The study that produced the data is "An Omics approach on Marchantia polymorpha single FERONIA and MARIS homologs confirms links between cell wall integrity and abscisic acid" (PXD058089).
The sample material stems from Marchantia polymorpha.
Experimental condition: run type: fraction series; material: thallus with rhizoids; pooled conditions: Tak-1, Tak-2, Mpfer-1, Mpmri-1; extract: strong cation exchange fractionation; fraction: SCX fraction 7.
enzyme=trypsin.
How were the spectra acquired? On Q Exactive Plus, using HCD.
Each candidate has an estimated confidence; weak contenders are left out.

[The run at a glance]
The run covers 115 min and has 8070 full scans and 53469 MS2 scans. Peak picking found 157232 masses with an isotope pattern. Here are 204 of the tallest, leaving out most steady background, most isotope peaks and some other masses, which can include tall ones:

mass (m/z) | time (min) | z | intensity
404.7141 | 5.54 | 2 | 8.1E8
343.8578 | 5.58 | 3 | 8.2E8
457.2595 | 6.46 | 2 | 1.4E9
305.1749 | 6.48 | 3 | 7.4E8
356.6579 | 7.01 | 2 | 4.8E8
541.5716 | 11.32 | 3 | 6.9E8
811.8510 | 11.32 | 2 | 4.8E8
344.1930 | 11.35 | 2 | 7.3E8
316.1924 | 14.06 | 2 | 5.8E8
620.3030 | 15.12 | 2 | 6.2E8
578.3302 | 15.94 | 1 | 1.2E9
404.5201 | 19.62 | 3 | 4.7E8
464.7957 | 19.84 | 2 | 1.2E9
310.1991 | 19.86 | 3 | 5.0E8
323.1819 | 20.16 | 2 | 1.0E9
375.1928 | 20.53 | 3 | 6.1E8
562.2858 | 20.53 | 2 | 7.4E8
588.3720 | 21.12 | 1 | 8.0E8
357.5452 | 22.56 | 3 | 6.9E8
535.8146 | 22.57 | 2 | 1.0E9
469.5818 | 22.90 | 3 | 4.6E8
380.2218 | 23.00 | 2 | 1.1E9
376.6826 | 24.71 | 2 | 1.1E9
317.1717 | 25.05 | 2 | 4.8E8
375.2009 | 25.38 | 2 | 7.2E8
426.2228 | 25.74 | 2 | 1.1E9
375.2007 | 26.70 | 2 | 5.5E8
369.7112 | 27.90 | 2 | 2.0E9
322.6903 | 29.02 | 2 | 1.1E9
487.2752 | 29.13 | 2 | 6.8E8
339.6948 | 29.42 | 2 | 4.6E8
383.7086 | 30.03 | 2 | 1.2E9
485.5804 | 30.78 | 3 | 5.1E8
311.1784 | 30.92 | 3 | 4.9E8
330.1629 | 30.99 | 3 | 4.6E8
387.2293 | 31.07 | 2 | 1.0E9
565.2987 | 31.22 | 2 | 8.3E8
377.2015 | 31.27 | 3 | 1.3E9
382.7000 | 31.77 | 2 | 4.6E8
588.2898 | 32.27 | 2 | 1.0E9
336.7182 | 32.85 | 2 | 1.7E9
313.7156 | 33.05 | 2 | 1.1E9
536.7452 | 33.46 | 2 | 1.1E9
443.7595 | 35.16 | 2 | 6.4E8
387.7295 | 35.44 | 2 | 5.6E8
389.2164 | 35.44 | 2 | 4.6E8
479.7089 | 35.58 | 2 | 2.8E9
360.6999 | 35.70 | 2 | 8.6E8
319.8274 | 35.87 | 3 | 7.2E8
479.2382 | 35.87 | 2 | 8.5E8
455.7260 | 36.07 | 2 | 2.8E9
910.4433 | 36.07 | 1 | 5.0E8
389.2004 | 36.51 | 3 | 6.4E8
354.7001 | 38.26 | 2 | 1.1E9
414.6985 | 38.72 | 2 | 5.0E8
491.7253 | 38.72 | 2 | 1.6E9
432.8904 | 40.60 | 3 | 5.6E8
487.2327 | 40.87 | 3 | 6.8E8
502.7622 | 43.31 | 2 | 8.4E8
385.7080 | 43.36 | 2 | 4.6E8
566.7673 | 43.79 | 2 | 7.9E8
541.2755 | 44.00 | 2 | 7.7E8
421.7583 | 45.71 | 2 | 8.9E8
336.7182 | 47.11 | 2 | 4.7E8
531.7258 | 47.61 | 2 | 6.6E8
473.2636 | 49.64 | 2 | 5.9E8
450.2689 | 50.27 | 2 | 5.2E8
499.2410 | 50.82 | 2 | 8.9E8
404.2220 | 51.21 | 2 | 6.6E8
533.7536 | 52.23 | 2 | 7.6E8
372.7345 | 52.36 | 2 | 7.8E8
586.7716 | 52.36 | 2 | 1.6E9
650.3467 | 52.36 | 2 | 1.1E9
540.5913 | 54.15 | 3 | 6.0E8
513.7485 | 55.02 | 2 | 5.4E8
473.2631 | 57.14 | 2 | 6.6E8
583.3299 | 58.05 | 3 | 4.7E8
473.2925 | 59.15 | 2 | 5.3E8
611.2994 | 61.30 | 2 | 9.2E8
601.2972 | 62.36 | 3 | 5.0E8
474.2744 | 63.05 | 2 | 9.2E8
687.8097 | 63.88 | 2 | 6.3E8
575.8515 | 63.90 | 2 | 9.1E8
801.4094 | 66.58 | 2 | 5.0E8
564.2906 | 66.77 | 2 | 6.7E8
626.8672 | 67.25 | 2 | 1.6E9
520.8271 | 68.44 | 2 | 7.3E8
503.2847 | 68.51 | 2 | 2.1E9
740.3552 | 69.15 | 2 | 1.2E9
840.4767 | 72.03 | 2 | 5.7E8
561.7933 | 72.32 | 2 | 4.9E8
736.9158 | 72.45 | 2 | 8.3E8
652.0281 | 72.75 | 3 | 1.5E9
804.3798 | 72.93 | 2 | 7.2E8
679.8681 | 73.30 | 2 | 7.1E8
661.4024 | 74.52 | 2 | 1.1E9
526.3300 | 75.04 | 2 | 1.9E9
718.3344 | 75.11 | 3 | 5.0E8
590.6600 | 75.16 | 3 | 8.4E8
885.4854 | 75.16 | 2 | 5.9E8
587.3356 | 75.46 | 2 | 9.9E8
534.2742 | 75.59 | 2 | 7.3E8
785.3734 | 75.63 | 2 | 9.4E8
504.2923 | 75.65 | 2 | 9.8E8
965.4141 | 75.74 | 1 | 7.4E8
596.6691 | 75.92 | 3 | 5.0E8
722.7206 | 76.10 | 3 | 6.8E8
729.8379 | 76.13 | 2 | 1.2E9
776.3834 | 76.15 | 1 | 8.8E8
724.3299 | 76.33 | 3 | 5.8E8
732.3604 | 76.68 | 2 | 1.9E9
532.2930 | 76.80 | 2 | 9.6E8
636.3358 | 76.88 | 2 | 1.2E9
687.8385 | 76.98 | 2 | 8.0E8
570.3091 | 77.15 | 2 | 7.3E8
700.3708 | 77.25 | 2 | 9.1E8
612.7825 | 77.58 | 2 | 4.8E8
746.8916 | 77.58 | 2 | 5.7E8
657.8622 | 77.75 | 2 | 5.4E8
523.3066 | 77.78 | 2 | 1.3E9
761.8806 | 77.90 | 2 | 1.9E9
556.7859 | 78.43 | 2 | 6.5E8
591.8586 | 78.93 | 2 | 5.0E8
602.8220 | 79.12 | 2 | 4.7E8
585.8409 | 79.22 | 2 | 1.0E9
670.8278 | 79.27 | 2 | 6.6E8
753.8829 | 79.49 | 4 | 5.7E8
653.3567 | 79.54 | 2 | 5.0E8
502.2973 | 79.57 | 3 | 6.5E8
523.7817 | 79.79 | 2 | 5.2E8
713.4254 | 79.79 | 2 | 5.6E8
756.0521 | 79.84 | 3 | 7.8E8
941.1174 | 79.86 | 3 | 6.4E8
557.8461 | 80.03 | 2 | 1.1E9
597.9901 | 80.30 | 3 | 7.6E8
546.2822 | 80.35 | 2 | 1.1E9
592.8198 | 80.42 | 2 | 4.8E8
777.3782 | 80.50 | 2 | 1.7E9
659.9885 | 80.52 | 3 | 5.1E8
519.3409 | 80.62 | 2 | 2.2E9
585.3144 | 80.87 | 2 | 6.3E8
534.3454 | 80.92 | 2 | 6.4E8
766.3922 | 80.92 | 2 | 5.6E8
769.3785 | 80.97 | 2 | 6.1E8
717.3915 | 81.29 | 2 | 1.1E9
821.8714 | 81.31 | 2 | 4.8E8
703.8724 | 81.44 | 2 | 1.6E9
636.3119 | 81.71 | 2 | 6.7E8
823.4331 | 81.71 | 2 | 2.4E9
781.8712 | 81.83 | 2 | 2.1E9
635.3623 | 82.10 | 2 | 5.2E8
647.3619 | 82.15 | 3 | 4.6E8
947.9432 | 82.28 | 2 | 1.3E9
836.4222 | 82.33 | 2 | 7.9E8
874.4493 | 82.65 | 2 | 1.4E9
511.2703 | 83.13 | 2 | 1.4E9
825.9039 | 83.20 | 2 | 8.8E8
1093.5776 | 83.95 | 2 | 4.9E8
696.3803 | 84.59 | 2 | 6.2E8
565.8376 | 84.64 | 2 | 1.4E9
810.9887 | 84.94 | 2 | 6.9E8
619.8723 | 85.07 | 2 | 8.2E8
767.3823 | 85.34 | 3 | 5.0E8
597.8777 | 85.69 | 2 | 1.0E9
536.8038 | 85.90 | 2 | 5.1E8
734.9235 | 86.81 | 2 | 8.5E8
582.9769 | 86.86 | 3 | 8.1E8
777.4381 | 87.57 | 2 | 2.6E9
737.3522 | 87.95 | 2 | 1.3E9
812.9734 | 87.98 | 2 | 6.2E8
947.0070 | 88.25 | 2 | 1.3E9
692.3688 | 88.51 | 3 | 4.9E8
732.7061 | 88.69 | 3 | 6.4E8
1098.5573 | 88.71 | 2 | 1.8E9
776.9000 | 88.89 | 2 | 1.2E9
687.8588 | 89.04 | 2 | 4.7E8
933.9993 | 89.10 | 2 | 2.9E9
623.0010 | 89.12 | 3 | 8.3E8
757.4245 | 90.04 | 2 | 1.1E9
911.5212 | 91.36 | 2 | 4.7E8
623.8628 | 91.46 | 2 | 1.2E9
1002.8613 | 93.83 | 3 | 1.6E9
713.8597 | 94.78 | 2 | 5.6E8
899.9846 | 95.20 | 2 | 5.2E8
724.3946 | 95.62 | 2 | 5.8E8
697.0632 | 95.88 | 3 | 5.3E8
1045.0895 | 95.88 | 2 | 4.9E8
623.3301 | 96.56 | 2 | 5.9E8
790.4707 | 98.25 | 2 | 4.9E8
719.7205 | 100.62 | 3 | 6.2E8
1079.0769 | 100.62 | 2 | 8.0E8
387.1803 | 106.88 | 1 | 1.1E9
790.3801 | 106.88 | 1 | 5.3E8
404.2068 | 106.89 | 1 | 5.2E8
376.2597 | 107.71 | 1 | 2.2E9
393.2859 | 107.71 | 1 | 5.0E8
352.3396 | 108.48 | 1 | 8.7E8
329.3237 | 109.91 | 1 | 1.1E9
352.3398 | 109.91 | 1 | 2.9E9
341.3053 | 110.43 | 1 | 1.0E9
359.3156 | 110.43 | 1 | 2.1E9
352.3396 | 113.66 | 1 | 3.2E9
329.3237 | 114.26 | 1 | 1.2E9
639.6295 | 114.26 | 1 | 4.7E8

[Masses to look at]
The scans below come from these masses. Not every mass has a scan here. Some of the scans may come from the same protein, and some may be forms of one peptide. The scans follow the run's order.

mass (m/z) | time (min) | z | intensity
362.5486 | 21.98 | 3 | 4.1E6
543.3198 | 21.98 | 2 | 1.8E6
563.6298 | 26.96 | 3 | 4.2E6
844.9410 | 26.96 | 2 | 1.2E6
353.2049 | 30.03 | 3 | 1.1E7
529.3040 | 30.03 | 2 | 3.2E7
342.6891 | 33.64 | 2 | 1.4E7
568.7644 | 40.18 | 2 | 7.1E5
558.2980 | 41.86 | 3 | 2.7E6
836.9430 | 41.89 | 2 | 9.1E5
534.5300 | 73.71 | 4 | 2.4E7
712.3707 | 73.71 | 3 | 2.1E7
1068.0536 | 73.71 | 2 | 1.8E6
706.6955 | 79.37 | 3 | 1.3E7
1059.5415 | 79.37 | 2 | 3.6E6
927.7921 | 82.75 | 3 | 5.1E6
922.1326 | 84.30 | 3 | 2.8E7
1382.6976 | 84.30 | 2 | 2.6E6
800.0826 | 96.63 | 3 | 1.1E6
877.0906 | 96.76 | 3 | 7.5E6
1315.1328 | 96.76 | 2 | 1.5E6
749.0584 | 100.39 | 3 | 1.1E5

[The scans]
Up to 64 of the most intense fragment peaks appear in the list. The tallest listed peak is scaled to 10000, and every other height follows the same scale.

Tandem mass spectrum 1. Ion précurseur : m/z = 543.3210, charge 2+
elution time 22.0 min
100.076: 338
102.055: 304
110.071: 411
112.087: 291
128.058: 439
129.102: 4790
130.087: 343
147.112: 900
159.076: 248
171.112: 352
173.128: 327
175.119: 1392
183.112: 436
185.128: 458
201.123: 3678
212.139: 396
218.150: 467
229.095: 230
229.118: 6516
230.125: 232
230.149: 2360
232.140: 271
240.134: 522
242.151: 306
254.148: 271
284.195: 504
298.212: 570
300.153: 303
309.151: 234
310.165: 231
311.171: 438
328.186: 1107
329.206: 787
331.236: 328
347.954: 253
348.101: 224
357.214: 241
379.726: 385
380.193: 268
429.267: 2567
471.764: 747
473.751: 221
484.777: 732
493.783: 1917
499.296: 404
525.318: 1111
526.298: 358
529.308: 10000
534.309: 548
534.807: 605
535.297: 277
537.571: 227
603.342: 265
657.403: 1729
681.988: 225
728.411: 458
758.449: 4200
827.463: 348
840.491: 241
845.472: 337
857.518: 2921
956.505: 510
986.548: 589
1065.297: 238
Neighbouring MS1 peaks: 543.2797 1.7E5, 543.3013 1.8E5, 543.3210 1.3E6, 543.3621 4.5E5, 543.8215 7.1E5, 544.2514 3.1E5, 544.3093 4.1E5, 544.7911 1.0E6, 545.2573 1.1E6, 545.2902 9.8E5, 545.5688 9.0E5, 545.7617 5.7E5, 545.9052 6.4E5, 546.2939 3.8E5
Best candidate: VEVTKPVASR (confidence 0.99)
Source protein: Putative rRNA methyltransferase (AXG93_1774s1070, A0A176W1Q6)
Explained peaks: 102.055 immonium E, 112.087 immonium R-NH3, 159.076 internal AS, 171.112 internal VA, 175.119 y1, 201.123 a2, 212.139 internal TK-H2O, 229.118 b2, 230.149 internal TK, 328.186 b3, 329.206 y6 2+, 379.726 y7 2+, 429.267 y8 2+, 484.777 y9-H2O 2+, 493.783 y9 2+, 529.308 y5, 534.309 prec-H2O 2+, 534.807 prec-NH3 2+, 657.403 y6, 758.449 y7, 840.491 y8-NH3, 857.518 y8

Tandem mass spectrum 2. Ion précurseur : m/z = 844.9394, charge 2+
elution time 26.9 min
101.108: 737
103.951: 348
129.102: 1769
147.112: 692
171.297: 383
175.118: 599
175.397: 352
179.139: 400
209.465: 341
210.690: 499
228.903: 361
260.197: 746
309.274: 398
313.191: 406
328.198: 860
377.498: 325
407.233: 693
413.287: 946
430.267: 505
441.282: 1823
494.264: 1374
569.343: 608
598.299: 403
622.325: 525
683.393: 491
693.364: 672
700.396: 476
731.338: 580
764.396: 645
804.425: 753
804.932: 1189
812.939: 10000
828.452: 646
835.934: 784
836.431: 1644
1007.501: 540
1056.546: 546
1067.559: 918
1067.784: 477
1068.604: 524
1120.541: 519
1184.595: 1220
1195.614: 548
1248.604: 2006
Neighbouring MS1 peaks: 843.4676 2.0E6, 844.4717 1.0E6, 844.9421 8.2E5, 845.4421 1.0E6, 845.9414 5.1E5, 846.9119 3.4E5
Best candidate: KAGAIGANNQAAQSM(+15.99)LK (confidence 0.99)
Source protein: Proteasome subunit alpha type (AXG93_3163s1050, A0A176VQG1)
Explained peaks: 101.108 a1, 129.102 y1-H2O, 147.112 y1, 260.197 y2, 328.198 b4, 407.233 y3, 413.287 a5, 430.267 y4-CH4SO, 441.282 b5, 494.264 y4, 569.343 b7, 622.325 y5, 683.393 b8, 693.364 y6, 700.396 y7-CH4SO, 764.396 y7, 812.939 prec-CH4SO 2+, 828.452 y8-CH4SO, 835.934 prec-H2O 2+, 836.431 prec-NH3 2+, 1056.546 y10-CH4SO, 1067.559 b12, 1120.541 y10, 1184.595 y12-CH4SO, 1195.614 b13, 1248.604 y12

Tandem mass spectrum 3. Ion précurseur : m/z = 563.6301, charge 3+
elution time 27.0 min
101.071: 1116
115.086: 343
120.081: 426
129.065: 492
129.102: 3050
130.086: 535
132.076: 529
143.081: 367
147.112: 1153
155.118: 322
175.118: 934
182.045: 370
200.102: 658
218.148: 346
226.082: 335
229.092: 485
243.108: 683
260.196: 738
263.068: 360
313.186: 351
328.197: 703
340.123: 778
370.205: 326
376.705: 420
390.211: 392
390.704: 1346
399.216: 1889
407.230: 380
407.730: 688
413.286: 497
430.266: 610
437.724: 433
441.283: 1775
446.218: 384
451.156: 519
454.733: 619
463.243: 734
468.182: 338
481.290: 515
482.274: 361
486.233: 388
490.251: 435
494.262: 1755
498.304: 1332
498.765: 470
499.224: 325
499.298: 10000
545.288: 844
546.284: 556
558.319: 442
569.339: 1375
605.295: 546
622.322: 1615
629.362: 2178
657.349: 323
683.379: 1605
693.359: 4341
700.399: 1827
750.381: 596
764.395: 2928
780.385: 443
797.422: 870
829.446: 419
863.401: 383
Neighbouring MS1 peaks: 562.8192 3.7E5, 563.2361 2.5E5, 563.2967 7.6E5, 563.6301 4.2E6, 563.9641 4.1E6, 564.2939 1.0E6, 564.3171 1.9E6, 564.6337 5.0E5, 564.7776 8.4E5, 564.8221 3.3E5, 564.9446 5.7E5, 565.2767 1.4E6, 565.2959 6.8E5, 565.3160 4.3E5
The same neutral mass as scan 2, in a different charge state and at about the same time. The peaks in common include that scan's b8, y1, y2, y3, y4, y5, y6 and y7.
Best candidate: KAGAIGANNQAAQSM(+15.99)LK (confidence 0.99)
Source protein: Proteasome subunit alpha type (AXG93_3163s1050, A0A176VQG1)
Explained peaks: 101.071 immonium Q, 115.086 internal AA-CO, 120.081 b3-H2O 2+, 129.065 internal AG, 129.102 y1-H2O, 130.086 y1-NH3, 143.081 internal AA, 147.112 y1, 200.102 internal QA, 229.092 internal NN, 243.108 internal NQ, 260.196 y2, 313.186 internal AGAI, 328.197 b4, 390.704 b9-NH3 2+, 399.216 b9 2+, 407.230 y3, 413.286 a5, 430.266 y4-CH4SO, 437.724 y8-H2O 2+, 441.283 b5, 454.733 b10-NH3 2+, 463.243 b10 2+, 490.251 b11-NH3 2+, 494.262 y4, 498.304 b6, 498.765 b11 2+, 558.319 y5-CH4SO, 569.339 b7, 605.295 y5-NH3, 622.322 y5, 629.362 y6-CH4SO, 683.379 b8, 693.359 y6, 700.399 y7-CH4SO, 764.395 y7, 797.422 b9

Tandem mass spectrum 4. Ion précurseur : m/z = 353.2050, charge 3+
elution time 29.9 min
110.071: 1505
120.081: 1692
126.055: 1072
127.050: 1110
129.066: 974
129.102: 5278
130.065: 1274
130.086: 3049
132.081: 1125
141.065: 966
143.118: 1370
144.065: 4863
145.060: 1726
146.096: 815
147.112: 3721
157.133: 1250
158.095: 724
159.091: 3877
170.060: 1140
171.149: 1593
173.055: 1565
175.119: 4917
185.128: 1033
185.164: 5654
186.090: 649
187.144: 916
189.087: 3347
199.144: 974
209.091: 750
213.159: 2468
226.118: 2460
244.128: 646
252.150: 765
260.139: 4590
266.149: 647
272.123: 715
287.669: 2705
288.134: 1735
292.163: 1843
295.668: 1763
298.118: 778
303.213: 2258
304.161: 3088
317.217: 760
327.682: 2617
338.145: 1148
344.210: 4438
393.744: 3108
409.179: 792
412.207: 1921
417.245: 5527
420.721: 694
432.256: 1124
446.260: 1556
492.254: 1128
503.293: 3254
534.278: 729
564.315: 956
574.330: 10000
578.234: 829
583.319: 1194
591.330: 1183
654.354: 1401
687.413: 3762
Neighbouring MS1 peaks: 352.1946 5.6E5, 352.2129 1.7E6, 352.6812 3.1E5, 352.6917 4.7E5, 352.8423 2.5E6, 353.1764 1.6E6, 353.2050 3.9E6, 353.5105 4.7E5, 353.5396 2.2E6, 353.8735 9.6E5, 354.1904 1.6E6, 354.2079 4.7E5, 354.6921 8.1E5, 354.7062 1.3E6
Best candidate: DGVVLAAEKR (confidence 0.99)
Source protein: Proteasome subunit alpha type (AXG93_3163s1050, A0A176VQG1)
Explained peaks: 145.060 a2, 173.055 b2, 175.119 y1, 244.128 a3, 252.150 y4 2+, 272.123 b3, 287.669 y5 2+, 303.213 y2, 344.210 y6 2+, 393.744 y7 2+, 432.256 y3, 503.293 y4, 574.330 y5, 687.413 y6

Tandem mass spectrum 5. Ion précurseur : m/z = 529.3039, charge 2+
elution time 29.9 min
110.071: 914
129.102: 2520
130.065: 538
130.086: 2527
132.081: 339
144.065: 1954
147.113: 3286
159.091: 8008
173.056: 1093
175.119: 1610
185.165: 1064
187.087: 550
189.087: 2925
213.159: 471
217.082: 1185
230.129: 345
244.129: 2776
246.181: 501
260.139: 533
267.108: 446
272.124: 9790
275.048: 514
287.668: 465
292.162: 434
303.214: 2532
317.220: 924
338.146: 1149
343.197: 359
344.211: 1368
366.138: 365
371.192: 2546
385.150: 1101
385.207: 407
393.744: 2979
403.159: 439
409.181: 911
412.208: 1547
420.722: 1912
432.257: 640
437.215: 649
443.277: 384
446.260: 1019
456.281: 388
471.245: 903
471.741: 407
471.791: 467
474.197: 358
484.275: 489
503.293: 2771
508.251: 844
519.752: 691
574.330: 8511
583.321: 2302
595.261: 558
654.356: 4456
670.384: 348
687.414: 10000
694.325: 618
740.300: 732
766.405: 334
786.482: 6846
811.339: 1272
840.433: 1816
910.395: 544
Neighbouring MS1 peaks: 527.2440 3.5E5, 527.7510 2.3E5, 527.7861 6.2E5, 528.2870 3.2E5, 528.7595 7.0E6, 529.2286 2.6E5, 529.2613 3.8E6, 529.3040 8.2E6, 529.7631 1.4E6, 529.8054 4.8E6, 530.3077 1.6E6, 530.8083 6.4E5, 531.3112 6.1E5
Same neutral mass as scan 4, at another charge and at about the same time. The peaks in common include that scan's y2, y3, y4, y5, y5 2+, y6, y6 2+ and y7 2+.
Best candidate: DGVVLAAEKR (confidence 0.99)
Source protein: Proteasome subunit alpha type (AXG93_3163s1050, A0A176VQG1)
Explained peaks: 173.056 b2, 175.119 y1, 185.165 internal VL-CO, 213.159 internal VL, 244.129 a3, 272.124 b3, 287.668 y5 2+, 303.214 y2, 343.197 a4, 344.211 y6 2+, 371.192 b4, 385.207 internal LAAE, 393.744 y7 2+, 432.257 y3, 443.277 y8 2+, 456.281 a5, 471.791 y9 2+, 484.275 b5, 503.293 y4, 574.330 y5, 670.384 y6-NH3, 687.414 y6, 786.482 y7
Another precursor seems to contribute: DTWAHEAVK (2+, m/z 528.76): 147.113 y1, 217.082 b2, 246.181 y2, 317.220 y3, 403.159 b3, 446.260 y4, 474.197 b4, 583.321 y5, 654.356 y6, 740.300 b6, 811.339 b7, 840.433 y7

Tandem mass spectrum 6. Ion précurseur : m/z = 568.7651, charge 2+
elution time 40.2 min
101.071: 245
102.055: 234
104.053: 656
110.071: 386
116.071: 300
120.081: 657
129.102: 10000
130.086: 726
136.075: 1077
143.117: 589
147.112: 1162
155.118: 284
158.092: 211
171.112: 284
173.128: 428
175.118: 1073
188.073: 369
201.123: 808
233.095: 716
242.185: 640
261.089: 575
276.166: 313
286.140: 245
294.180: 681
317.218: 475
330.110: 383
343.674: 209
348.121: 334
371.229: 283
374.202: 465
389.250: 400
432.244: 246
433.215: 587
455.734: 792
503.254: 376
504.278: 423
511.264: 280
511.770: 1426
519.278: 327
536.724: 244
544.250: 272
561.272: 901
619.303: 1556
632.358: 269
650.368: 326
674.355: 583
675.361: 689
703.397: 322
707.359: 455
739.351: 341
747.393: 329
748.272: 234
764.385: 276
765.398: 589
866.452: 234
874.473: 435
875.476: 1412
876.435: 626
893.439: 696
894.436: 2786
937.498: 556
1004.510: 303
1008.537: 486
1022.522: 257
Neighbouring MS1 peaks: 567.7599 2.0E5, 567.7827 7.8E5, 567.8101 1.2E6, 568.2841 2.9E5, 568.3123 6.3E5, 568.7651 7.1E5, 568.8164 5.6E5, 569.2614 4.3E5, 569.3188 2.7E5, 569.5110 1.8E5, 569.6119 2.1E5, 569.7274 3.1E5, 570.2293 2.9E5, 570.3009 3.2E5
Best candidate: (-17.03)-QDYKDDITR (confidence 0.99)
Source protein: Proteasome subunit alpha type (AXG93_3163s1050, A0A176VQG1)
Explained peaks: 101.071 immonium Q, 136.075 immonium Y, 158.092 y1-NH3, 175.118 y1, 276.166 y2, 374.202 y6 2+, 389.250 y3, 455.734 y7 2+, 504.278 y4, 619.303 y5, 747.393 y6, 748.272 b6, 893.439 y7-NH3

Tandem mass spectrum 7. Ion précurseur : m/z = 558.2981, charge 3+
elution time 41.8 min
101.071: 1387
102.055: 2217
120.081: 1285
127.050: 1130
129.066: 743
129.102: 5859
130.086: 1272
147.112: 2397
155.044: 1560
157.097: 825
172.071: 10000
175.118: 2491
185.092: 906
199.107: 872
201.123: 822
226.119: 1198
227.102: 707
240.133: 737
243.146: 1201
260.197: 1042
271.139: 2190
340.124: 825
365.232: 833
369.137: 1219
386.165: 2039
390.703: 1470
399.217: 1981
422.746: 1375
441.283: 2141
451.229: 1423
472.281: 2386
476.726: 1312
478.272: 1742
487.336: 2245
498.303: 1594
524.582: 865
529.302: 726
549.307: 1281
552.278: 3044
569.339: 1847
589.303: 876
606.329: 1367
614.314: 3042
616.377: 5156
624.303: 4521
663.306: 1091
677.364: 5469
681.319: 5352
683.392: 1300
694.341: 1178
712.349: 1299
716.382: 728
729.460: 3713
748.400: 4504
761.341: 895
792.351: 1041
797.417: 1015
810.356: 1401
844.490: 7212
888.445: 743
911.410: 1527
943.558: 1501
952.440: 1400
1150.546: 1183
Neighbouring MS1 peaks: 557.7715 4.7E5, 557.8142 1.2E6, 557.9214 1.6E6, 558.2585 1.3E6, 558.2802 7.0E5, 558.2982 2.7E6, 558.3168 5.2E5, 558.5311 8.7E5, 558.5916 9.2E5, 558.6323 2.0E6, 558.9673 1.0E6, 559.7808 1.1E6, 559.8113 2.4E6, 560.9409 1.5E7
Relative to scan 2, the neutral mass is about 15.99 Da lighter. The peaks in common include scan 2's b5, b7, b8, y1 and y2. Shifted by that mass: scan 2's y4 to 478.272, y5 to 606.329, y6 to 677.364, y7 to 748.400.
Best candidate: KAGAIGANNQAAQSMLK (confidence 0.99)
Source protein: Proteasome subunit alpha type (AXG93_3163s1050, A0A176VQG1)
Explained peaks: 101.071 immonium Q, 120.081 b3-H2O 2+, 129.102 y1-H2O, 130.086 y1-NH3, 147.112 y1, 240.133 b3-NH3, 260.197 y2, 390.703 b9-NH3 2+, 399.217 b9 2+, 441.283 b5, 478.272 y4, 498.303 b6, 569.339 b7, 589.303 y5-NH3, 606.329 y5, 677.364 y6, 683.392 b8, 748.400 y7, 797.417 b9
Another precursor seems to contribute: GNVDIEALRK (2+, m/z 557.81): 172.071 b2, 271.139 b3, 386.165 b4, 487.336 y4, 616.377 y5, 729.460 y6, 844.490 y7, 943.558 y8

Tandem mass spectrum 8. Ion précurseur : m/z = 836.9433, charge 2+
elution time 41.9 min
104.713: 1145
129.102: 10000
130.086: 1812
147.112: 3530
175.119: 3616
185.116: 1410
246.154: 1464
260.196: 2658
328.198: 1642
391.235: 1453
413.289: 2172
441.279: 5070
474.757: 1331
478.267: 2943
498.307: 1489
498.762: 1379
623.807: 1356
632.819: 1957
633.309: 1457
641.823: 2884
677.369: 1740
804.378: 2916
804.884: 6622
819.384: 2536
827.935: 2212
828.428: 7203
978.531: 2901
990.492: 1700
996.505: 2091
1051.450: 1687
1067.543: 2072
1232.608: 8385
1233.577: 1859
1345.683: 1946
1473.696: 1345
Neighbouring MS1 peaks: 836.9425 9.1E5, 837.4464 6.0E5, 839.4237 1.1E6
Same neutral mass as scan 7, at another charge and at about the same time. Recurring here: that scan's b5, b6, y1, y2, y4 and y6.
Best candidate: KAGAIGANNQAAQSMLK (confidence 0.99)
Source protein: Proteasome subunit alpha type (AXG93_3163s1050, A0A176VQG1)
Explained peaks: 129.102 y1-H2O, 130.086 y1-NH3, 147.112 y1, 260.196 y2, 328.198 b4, 391.235 y3, 441.279 b5, 478.267 y4, 498.307 b6, 498.762 b11 2+, 632.819 b14-H2O 2+, 633.309 b14-NH3 2+, 641.823 b14 2+, 677.369 y6, 827.935 prec-H2O 2+, 828.428 prec-NH3 2+, 990.492 y9, 996.505 b11, 1067.543 b12, 1232.608 y12, 1345.683 y13

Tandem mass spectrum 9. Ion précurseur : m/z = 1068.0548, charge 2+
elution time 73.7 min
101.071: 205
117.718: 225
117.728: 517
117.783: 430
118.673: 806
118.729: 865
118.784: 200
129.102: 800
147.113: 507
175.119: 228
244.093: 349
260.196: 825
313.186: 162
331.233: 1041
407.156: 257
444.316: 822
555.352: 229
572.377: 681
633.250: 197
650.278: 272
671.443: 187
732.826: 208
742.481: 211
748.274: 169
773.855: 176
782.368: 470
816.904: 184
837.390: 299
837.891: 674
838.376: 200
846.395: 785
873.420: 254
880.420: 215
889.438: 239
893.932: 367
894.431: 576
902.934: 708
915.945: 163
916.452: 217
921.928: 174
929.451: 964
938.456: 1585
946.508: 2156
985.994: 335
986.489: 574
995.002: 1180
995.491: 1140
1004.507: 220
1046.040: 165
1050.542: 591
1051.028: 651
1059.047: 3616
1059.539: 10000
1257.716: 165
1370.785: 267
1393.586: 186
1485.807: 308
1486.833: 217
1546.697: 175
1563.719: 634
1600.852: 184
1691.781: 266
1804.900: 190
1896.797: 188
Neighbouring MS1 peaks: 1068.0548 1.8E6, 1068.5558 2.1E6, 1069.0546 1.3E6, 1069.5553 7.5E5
Best candidate: QDYKDDITREEAVQLALK (confidence 0.99)
Source protein: Proteasome subunit alpha type (AXG93_3163s1050, A0A176VQG1)
Explained peaks: 101.071 a1, 129.102 y1-H2O, 147.113 y1, 244.093 b2, 260.196 y2, 313.186 internal QLA, 331.233 y3, 407.156 b3, 444.316 y4, 555.352 y5-NH3, 572.377 y5, 633.250 b5-NH3, 650.278 b5, 671.443 y6, 732.826 b12 2+, 742.481 y7, 748.274 b6-NH3, 773.855 b13-NH3 2+, 782.368 b13 2+, 837.390 b14-H2O 2+, 837.891 b14-NH3 2+, 846.395 b14 2+, 893.932 b15-H2O 2+, 894.431 b15-NH3 2+, 902.934 b15 2+, 929.451 b16-H2O 2+, 938.456 b16 2+, 946.508 y16 2+, 985.994 b17-H2O 2+, 986.489 b17-NH3 2+, 995.002 b17 2+, 1059.047 prec-H2O 2+, 1059.539 prec-NH3 2+, 1257.716 y11, 1370.785 y12, 1546.697 b13-NH3, 1563.719 b13, 1600.852 y14, 1691.781 b14

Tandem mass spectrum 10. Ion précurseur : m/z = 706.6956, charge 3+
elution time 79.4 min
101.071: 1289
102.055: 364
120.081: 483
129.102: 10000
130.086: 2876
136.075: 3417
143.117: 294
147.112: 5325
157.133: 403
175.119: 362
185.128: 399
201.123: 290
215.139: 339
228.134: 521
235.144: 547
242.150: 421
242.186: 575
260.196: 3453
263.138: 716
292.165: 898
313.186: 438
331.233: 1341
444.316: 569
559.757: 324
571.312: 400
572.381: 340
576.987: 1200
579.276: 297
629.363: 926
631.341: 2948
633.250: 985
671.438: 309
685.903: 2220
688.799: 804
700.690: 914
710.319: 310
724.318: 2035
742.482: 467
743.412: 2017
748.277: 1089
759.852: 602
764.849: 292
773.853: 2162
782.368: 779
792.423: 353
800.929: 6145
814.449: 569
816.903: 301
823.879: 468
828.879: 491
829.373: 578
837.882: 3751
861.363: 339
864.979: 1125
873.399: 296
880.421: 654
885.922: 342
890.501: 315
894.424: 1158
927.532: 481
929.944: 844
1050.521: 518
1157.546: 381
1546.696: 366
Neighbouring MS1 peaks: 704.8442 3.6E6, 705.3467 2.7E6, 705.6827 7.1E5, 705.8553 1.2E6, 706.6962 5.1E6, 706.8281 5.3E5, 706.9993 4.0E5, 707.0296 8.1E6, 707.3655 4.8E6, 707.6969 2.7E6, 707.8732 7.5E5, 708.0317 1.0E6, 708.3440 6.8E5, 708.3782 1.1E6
Against scan 9, this peptide measures about 17.03 Da lighter. Shared peaks include that scan's y1, y2, y3, y4, y5, y6 and y7. Shifted by that mass, divided by the ion's charge: scan 9's b5 to 633.250, b12 2+ to 724.318, b13 to 1546.696, b13 2+ to 773.853, b14 2+ to 837.882.
Best candidate: (-17.03)-QDYKDDITREEAVQLALK (confidence 0.99)
Source protein: Proteasome subunit alpha type (AXG93_3163s1050, A0A176VQG1)
Explained peaks: 101.071 immonium Q, 102.055 immonium E, 129.102 y1-H2O, 130.086 y1-NH3, 136.075 immonium Y, 147.112 y1, 157.133 internal LA-CO, 185.128 internal LA, 215.139 internal IT, 228.134 internal VQ, 242.150 internal QL, 242.186 y2-H2O, 260.196 y2, 292.165 internal YK, 313.186 internal QLA, 331.233 y3, 444.316 y4, 559.757 b9 2+, 572.381 y5, 576.987 y15 3+, 629.363 y11 2+, 631.341 y16 3+, 633.250 b5, 671.438 y6, 685.903 y12 2+, 688.799 b11 2+, 700.690 prec-H2O 3+, 724.318 b12 2+, 742.482 y7, 743.412 y13 2+, 748.277 b6, 764.849 b13-H2O 2+, 773.853 b13 2+, 792.423 y14-NH3 2+, 800.929 y14 2+, 828.879 b14-H2O 2+, 829.373 b14-NH3 2+, 837.882 b14 2+, 861.363 b7, 864.979 y15 2+, 894.424 b15 2+, 929.944 b16 2+, 1546.696 b13

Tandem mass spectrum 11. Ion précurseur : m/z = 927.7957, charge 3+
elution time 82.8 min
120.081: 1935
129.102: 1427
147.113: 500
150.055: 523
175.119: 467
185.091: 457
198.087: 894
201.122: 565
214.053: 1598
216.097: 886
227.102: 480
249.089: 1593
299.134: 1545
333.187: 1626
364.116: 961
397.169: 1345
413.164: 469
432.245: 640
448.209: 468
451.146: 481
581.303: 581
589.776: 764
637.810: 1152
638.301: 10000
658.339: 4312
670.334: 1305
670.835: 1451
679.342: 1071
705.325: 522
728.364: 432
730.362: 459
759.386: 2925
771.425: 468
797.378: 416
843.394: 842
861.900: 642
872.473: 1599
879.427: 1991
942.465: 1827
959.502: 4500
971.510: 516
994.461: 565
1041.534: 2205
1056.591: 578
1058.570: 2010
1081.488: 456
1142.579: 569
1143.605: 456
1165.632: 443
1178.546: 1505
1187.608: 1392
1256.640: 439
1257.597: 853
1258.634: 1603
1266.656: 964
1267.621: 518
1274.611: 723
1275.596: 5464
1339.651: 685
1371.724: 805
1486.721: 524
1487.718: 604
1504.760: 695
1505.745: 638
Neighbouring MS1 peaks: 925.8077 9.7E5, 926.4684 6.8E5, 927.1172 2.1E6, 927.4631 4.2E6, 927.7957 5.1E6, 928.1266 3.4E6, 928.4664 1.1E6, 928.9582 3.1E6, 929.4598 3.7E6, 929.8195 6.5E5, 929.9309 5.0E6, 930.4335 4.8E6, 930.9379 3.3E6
Best candidate: TM(+15.99)DSTSLSAEKLELAEVSLTPEGEVK with an M+1 precursor (confidence 0.99)
Source protein: Proteasome subunit alpha type (AXG93_3163s1050, A0A176VQG1)
Explained peaks: 129.102 y1-H2O, 147.113 y1, 185.091 b2-CH4SO, 249.089 b2, 364.116 b3, 413.164 internal PEGE, 432.245 y4, 451.146 b4, 658.339 y6, 705.325 b13 2+, 759.386 y7, 797.378 b15 2+, 861.900 b16 2+, 872.473 y8, 942.465 y9-NH3, 959.502 y9, 971.510 y18 2+, 1041.534 y10-NH3, 1058.570 y10, 1165.632 y22 2+, 1187.608 y11, 1258.634 y12, 1266.656 y24 2+, 1371.724 y13

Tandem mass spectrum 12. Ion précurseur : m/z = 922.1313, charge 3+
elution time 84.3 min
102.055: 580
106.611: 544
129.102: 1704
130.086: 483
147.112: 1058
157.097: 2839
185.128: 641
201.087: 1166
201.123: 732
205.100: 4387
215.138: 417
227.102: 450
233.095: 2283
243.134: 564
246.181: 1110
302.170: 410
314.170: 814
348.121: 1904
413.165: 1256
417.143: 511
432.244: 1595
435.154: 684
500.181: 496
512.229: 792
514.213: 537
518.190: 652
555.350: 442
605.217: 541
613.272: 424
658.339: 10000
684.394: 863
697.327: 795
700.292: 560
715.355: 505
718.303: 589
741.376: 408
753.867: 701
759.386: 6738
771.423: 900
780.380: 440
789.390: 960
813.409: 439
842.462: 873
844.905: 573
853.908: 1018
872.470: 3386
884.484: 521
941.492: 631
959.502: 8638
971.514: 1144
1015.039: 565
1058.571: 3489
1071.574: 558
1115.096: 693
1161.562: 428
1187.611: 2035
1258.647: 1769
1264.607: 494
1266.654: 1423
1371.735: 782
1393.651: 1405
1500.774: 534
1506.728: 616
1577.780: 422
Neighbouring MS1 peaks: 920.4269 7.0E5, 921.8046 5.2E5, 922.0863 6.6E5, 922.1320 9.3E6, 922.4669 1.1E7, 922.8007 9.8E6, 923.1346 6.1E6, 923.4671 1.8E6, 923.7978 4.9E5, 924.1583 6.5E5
Best candidate: TMDSTSLSAEKLELAEVSLTPEGEVK (confidence 0.99)
Source protein: Proteasome subunit alpha type (AXG93_3163s1050, A0A176VQG1)
Explained peaks: 102.055 immonium E, 129.102 y1-H2O, 130.086 y1-NH3, 147.112 y1, 185.128 internal LA, 201.087 internal AE, 201.123 internal SL, 205.100 a2, 215.138 internal LT, 227.102 internal PE, 233.095 b2, 243.134 internal LE, 246.181 y2, 302.170 internal TSL, 314.170 internal ELA, 348.121 b3, 413.165 internal PEGE, 417.143 b4-H2O, 432.244 y4, 435.154 b4, 518.190 b5-H2O, 605.217 b6-H2O, 658.339 y6, 697.327 b13 2+, 718.303 b7-H2O, 741.376 y7-H2O, 753.867 b14 2+, 759.386 y7, 780.380 b15-H2O 2+, 789.390 b15 2+, 844.905 b16-H2O 2+, 853.908 b16 2+, 872.470 y8, 941.492 y9-H2O, 959.502 y9, 971.514 y18 2+, 1015.039 y19 2+, 1058.571 y10, 1071.574 y20 2+, 1115.096 y21 2+, 1187.611 y11, 1258.647 y12, 1264.607 b12, 1266.654 y24 2+, 1371.735 y13, 1393.651 b13, 1500.774 y14, 1506.728 b14, 1577.780 b15

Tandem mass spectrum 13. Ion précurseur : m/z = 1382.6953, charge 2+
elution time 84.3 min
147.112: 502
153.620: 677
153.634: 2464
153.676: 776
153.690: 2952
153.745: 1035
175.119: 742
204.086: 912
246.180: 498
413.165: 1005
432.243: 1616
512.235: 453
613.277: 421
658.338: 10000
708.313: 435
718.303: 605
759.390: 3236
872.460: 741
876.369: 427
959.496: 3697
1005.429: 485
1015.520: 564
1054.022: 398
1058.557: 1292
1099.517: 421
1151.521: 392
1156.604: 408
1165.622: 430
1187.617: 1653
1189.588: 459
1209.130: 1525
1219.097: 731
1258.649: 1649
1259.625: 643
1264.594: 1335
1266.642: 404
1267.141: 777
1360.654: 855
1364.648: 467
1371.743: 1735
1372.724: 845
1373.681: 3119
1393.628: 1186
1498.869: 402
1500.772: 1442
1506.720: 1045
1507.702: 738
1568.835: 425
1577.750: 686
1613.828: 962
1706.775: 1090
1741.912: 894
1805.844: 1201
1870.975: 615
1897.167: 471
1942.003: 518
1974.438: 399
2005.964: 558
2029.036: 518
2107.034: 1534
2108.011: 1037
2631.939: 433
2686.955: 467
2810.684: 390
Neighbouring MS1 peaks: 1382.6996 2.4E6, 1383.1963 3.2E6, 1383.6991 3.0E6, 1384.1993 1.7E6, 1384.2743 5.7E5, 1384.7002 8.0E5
Same neutral mass as scan 12, in a different charge state and at about the same time. The peaks in common include that scan's y8, y9, y10, y11, y12, y13, y14 and y24 2+.
Best candidate: TMDSTSLSAEKLELAEVSLTPEGEVK (confidence 0.99)
Source protein: Proteasome subunit alpha type (AXG93_3163s1050, A0A176VQG1)
Explained peaks: 147.112 y1, 246.180 y2, 413.165 internal PEGE, 432.243 y4, 512.235 internal PEGEV, 658.338 y6, 718.303 b7-H2O, 759.390 y7, 872.460 y8, 876.369 b9-H2O, 959.496 y9, 1005.429 b10-H2O, 1054.022 b20 2+, 1058.557 y10, 1151.521 b11, 1156.604 y22-H2O 2+, 1165.622 y22 2+, 1187.617 y11, 1209.130 y23 2+, 1258.649 y12, 1264.594 b12, 1266.642 y24 2+, 1267.141 y24 2+ iso1, 1371.743 y13, 1373.681 prec-H2O 2+, 1393.628 b13, 1500.772 y14, 1506.720 b14, 1577.750 b15, 1613.828 y15, 1706.775 b16, 1805.844 b17, 1870.975 y17, 1942.003 y18, 2005.964 b19, 2029.036 y19, 2107.034 b20

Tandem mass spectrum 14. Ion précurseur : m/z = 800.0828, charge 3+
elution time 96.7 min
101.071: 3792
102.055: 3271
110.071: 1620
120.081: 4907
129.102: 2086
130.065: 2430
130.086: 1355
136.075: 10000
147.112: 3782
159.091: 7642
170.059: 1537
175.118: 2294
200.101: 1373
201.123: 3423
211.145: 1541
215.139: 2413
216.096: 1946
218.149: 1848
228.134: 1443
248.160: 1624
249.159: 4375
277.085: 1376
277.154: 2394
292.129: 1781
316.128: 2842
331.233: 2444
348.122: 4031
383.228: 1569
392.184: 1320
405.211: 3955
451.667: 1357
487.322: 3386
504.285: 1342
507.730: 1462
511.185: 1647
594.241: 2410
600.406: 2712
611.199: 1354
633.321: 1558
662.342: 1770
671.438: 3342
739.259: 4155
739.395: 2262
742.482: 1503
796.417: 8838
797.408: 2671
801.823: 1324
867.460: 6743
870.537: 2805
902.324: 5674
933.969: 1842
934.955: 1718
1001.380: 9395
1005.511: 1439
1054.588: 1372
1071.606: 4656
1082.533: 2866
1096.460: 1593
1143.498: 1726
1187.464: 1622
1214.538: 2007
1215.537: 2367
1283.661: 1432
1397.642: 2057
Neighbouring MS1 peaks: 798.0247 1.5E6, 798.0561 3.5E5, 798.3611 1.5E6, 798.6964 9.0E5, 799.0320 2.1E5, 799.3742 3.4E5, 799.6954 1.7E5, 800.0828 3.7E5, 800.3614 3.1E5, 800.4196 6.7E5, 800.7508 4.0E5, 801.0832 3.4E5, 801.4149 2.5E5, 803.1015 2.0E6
Best candidate: LYQVEYAM(+15.99)EAISNAGAAIGVLAK (confidence 0.99)
Source protein: Proteasome subunit alpha type (AXG93_3163s1050, A0A176VQG1)
Explained peaks: 101.071 immonium Q, 102.055 immonium E, 129.102 y1-H2O, 130.086 y1-NH3, 136.075 immonium Y, 147.112 y1, 200.101 internal AGA, 201.123 y2-NH3, 218.149 y2, 249.159 a2, 277.154 b2, 331.233 y3, 348.122 internal AM(+15.99)E, 405.211 b3, 487.322 y5, 511.185 internal EYAM(+15.99), 600.406 y6, 633.321 b5, 671.438 y7, 742.482 y8, 870.537 y10, 1054.588 y12-NH3, 1071.606 y12, 1143.498 b9, 1214.538 b10, 1215.537 b10 iso1

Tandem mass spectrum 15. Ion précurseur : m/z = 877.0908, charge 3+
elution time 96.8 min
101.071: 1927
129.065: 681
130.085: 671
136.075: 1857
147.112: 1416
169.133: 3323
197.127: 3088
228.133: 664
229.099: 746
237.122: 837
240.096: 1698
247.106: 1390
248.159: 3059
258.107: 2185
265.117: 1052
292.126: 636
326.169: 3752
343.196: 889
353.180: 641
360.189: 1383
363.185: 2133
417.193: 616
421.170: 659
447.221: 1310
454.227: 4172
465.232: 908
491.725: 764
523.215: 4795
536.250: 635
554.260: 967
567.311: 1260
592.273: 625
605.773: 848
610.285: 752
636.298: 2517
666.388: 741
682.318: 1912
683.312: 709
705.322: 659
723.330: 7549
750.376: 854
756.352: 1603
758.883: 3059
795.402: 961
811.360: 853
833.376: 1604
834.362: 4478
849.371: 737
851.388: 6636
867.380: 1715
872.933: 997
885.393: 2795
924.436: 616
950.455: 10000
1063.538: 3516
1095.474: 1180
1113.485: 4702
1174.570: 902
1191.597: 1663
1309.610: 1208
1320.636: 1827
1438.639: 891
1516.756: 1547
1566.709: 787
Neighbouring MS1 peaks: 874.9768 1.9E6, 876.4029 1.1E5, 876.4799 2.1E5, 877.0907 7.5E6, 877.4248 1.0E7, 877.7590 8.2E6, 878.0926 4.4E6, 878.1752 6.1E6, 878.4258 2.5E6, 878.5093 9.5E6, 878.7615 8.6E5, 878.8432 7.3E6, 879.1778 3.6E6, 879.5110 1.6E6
Best candidate: YTLSYQEPMPVEQLVQSLC(+57.02)DTK (confidence 0.99)
Source protein: Proteasome subunit alpha type (AXG93_3163s1050, A0A176VQG1)
Explained peaks: 101.071 immonium Q, 130.085 y1-NH3, 136.075 immonium Y, 147.112 y1, 169.133 internal PV-CO, 197.127 internal PV, 228.133 internal VQ, 229.099 internal PM, 237.122 a2, 240.096 internal QE-H2O, 247.106 b2-H2O, 248.159 y2, 258.107 internal QE, 265.117 b2, 292.126 internal YQ, 326.169 internal PVE, 360.189 b3-H2O, 363.185 y3, 417.193 y7-H2O 2+, 421.170 internal YQE, 447.221 b4-H2O, 454.227 internal PVEQ, 465.232 b4, 523.215 y4, 554.260 internal PMPVE, 567.311 internal PVEQL, 610.285 b5-H2O, 636.298 y5, 682.318 internal PMPVEQ, 705.322 y6-H2O, 723.330 y6, 750.376 y13-NH3 2+, 756.352 b6, 758.883 y13 2+, 833.376 y7-H2O, 834.362 y7-NH3, 851.388 y7, 867.380 b7-H2O, 872.933 y15 2+, 885.393 b7, 950.455 y8, 1063.538 y9, 1095.474 b9-H2O, 1113.485 b9, 1174.570 y10-NH3, 1191.597 y10, 1309.610 b11, 1320.636 y11, 1438.639 b12, 1516.756 y13, 1566.709 b13

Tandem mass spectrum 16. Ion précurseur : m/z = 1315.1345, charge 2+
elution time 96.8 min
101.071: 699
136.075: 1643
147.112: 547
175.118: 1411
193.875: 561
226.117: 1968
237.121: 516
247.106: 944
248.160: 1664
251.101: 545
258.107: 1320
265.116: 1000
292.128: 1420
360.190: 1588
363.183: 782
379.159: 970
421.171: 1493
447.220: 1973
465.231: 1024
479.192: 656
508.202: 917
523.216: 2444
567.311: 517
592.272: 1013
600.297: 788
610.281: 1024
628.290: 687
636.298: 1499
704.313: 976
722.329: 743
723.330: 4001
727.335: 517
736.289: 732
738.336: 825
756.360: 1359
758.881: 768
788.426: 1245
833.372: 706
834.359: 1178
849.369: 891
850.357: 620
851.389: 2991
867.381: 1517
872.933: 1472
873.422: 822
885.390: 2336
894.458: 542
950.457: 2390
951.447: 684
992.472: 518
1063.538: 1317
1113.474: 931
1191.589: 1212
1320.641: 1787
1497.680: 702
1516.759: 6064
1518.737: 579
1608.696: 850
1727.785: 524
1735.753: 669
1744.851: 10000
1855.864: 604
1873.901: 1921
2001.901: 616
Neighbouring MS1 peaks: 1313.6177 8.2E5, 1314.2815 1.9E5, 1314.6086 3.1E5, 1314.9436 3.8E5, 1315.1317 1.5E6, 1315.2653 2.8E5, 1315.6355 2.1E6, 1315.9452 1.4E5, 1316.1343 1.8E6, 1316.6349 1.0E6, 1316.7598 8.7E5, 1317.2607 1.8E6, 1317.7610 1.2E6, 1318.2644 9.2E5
Same neutral mass as scan 15, at another charge and at about the same time. Recurring here: that scan's y7, y8, y9, y10, y11, y13, y13 2+ and y15 2+.
Best candidate: YTLSYQEPMPVEQLVQSLC(+57.02)DTK (confidence 0.99)
Source protein: Proteasome subunit alpha type (AXG93_3163s1050, A0A176VQG1)
Explained peaks: 101.071 immonium Q, 136.075 immonium Y, 147.112 y1, 237.121 a2, 247.106 b2-H2O, 248.160 y2, 251.101 internal SY, 258.107 internal QE, 265.116 b2, 292.128 internal YQ, 360.190 b3-H2O, 363.183 y3, 379.159 internal SYQ, 421.171 internal YQE, 447.220 b4-H2O, 465.231 b4, 508.202 internal SYQE, 523.216 y4, 567.311 internal PVEQL, 600.297 a5, 610.281 b5-H2O, 628.290 b5, 636.298 y5, 723.330 y6, 738.336 b6-H2O, 758.881 y13 2+, 833.372 y7-H2O, 834.359 y7-NH3, 851.389 y7, 867.381 b7-H2O, 872.933 y15 2+, 885.390 b7, 950.457 y8, 992.472 y17-H2O 2+, 1063.538 y9, 1191.589 y10, 1320.641 y11, 1516.759 y13, 1744.851 y15, 1873.901 y16

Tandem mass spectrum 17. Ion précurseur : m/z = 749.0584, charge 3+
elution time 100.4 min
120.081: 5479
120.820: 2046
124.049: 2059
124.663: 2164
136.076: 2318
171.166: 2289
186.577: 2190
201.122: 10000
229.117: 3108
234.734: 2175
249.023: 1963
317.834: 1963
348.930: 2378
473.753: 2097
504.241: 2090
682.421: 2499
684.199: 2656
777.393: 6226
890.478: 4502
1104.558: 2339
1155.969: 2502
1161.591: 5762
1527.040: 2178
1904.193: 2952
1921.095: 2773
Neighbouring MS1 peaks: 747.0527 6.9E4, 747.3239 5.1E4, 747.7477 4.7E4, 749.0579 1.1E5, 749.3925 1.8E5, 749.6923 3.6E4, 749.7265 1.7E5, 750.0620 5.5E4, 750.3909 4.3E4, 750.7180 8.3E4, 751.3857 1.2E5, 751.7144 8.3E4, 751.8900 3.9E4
Best candidate: DIEGLGAMLAIGDVLDTATIEK (confidence 0.60)
Source protein: NAD(P)-binding domain-containing protein (AXG93_4905s1030, A0A176VJ11), if the peptide is right
Explained peaks: 201.122 a2, 229.117 b2, 777.393 y7, 890.478 y8, 1161.591 y11

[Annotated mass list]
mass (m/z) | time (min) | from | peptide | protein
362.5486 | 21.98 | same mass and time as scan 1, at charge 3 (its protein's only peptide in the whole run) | VEVTKPVASR | Putative rRNA methyltransferase (A0A176W1Q6) (rests on one peptide)
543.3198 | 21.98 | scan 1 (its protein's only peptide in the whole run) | VEVTKPVASR | Putative rRNA methyltransferase (A0A176W1Q6) (rests on one peptide)
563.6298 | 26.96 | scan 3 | KAGAIGANNQAAQSM(+15.99)LK | Proteasome subunit alpha type (A0A176VQG1)
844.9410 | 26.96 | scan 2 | KAGAIGANNQAAQSM(+15.99)LK | Proteasome subunit alpha type (A0A176VQG1)
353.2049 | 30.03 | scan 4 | DGVVLAAEKR | Proteasome subunit alpha type (A0A176VQG1)
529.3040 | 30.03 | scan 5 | DGVVLAAEKR | Proteasome subunit alpha type (A0A176VQG1)
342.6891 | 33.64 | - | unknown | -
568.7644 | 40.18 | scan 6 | (-17.03)-QDYKDDITR | Proteasome subunit alpha type (A0A176VQG1)
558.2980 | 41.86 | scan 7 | KAGAIGANNQAAQSMLK | Proteasome subunit alpha type (A0A176VQG1)
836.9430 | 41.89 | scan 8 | KAGAIGANNQAAQSMLK | Proteasome subunit alpha type (A0A176VQG1)
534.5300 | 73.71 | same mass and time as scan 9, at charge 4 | QDYKDDITREEAVQLALK | Proteasome subunit alpha type (A0A176VQG1)
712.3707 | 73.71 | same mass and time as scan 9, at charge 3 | QDYKDDITREEAVQLALK | Proteasome subunit alpha type (A0A176VQG1)
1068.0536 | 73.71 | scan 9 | QDYKDDITREEAVQLALK | Proteasome subunit alpha type (A0A176VQG1)
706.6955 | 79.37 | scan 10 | (-17.03)-QDYKDDITREEAVQLALK | Proteasome subunit alpha type (A0A176VQG1)
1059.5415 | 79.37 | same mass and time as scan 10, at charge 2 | (-17.03)-QDYKDDITREEAVQLALK | Proteasome subunit alpha type (A0A176VQG1)
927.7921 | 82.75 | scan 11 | TM(+15.99)DSTSLSAEKLELAEVSLTPEGEVK with an M+1 precursor | Proteasome subunit alpha type (A0A176VQG1)
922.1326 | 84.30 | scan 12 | TMDSTSLSAEKLELAEVSLTPEGEVK | Proteasome subunit alpha type (A0A176VQG1)
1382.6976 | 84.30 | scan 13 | TMDSTSLSAEKLELAEVSLTPEGEVK | Proteasome subunit alpha type (A0A176VQG1)
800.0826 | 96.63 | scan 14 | LYQVEYAM(+15.99)EAISNAGAAIGVLAK | Proteasome subunit alpha type (A0A176VQG1)
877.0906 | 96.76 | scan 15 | YTLSYQEPMPVEQLVQSLC(+57.02)DTK | Proteasome subunit alpha type (A0A176VQG1)
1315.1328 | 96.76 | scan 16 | YTLSYQEPMPVEQLVQSLC(+57.02)DTK | Proteasome subunit alpha type (A0A176VQG1)
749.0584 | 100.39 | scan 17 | DIEGLGAMLAIGDVLDTATIEK (uncertain) | NAD(P)-binding domain-containing protein (A0A176VJ11), if the peptide is right

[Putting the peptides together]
- Scans 2, 3, 4, 5, 6, 7, 8, 9, 10, 11, 12, 13, 14, 15 and 16: 7 peptides of Proteasome subunit alpha type (AXG93_3163s1050, A0A176VQG1). These scans cover residues 18-50, 97-118, 160-194 and 199-224 of its 250 residues.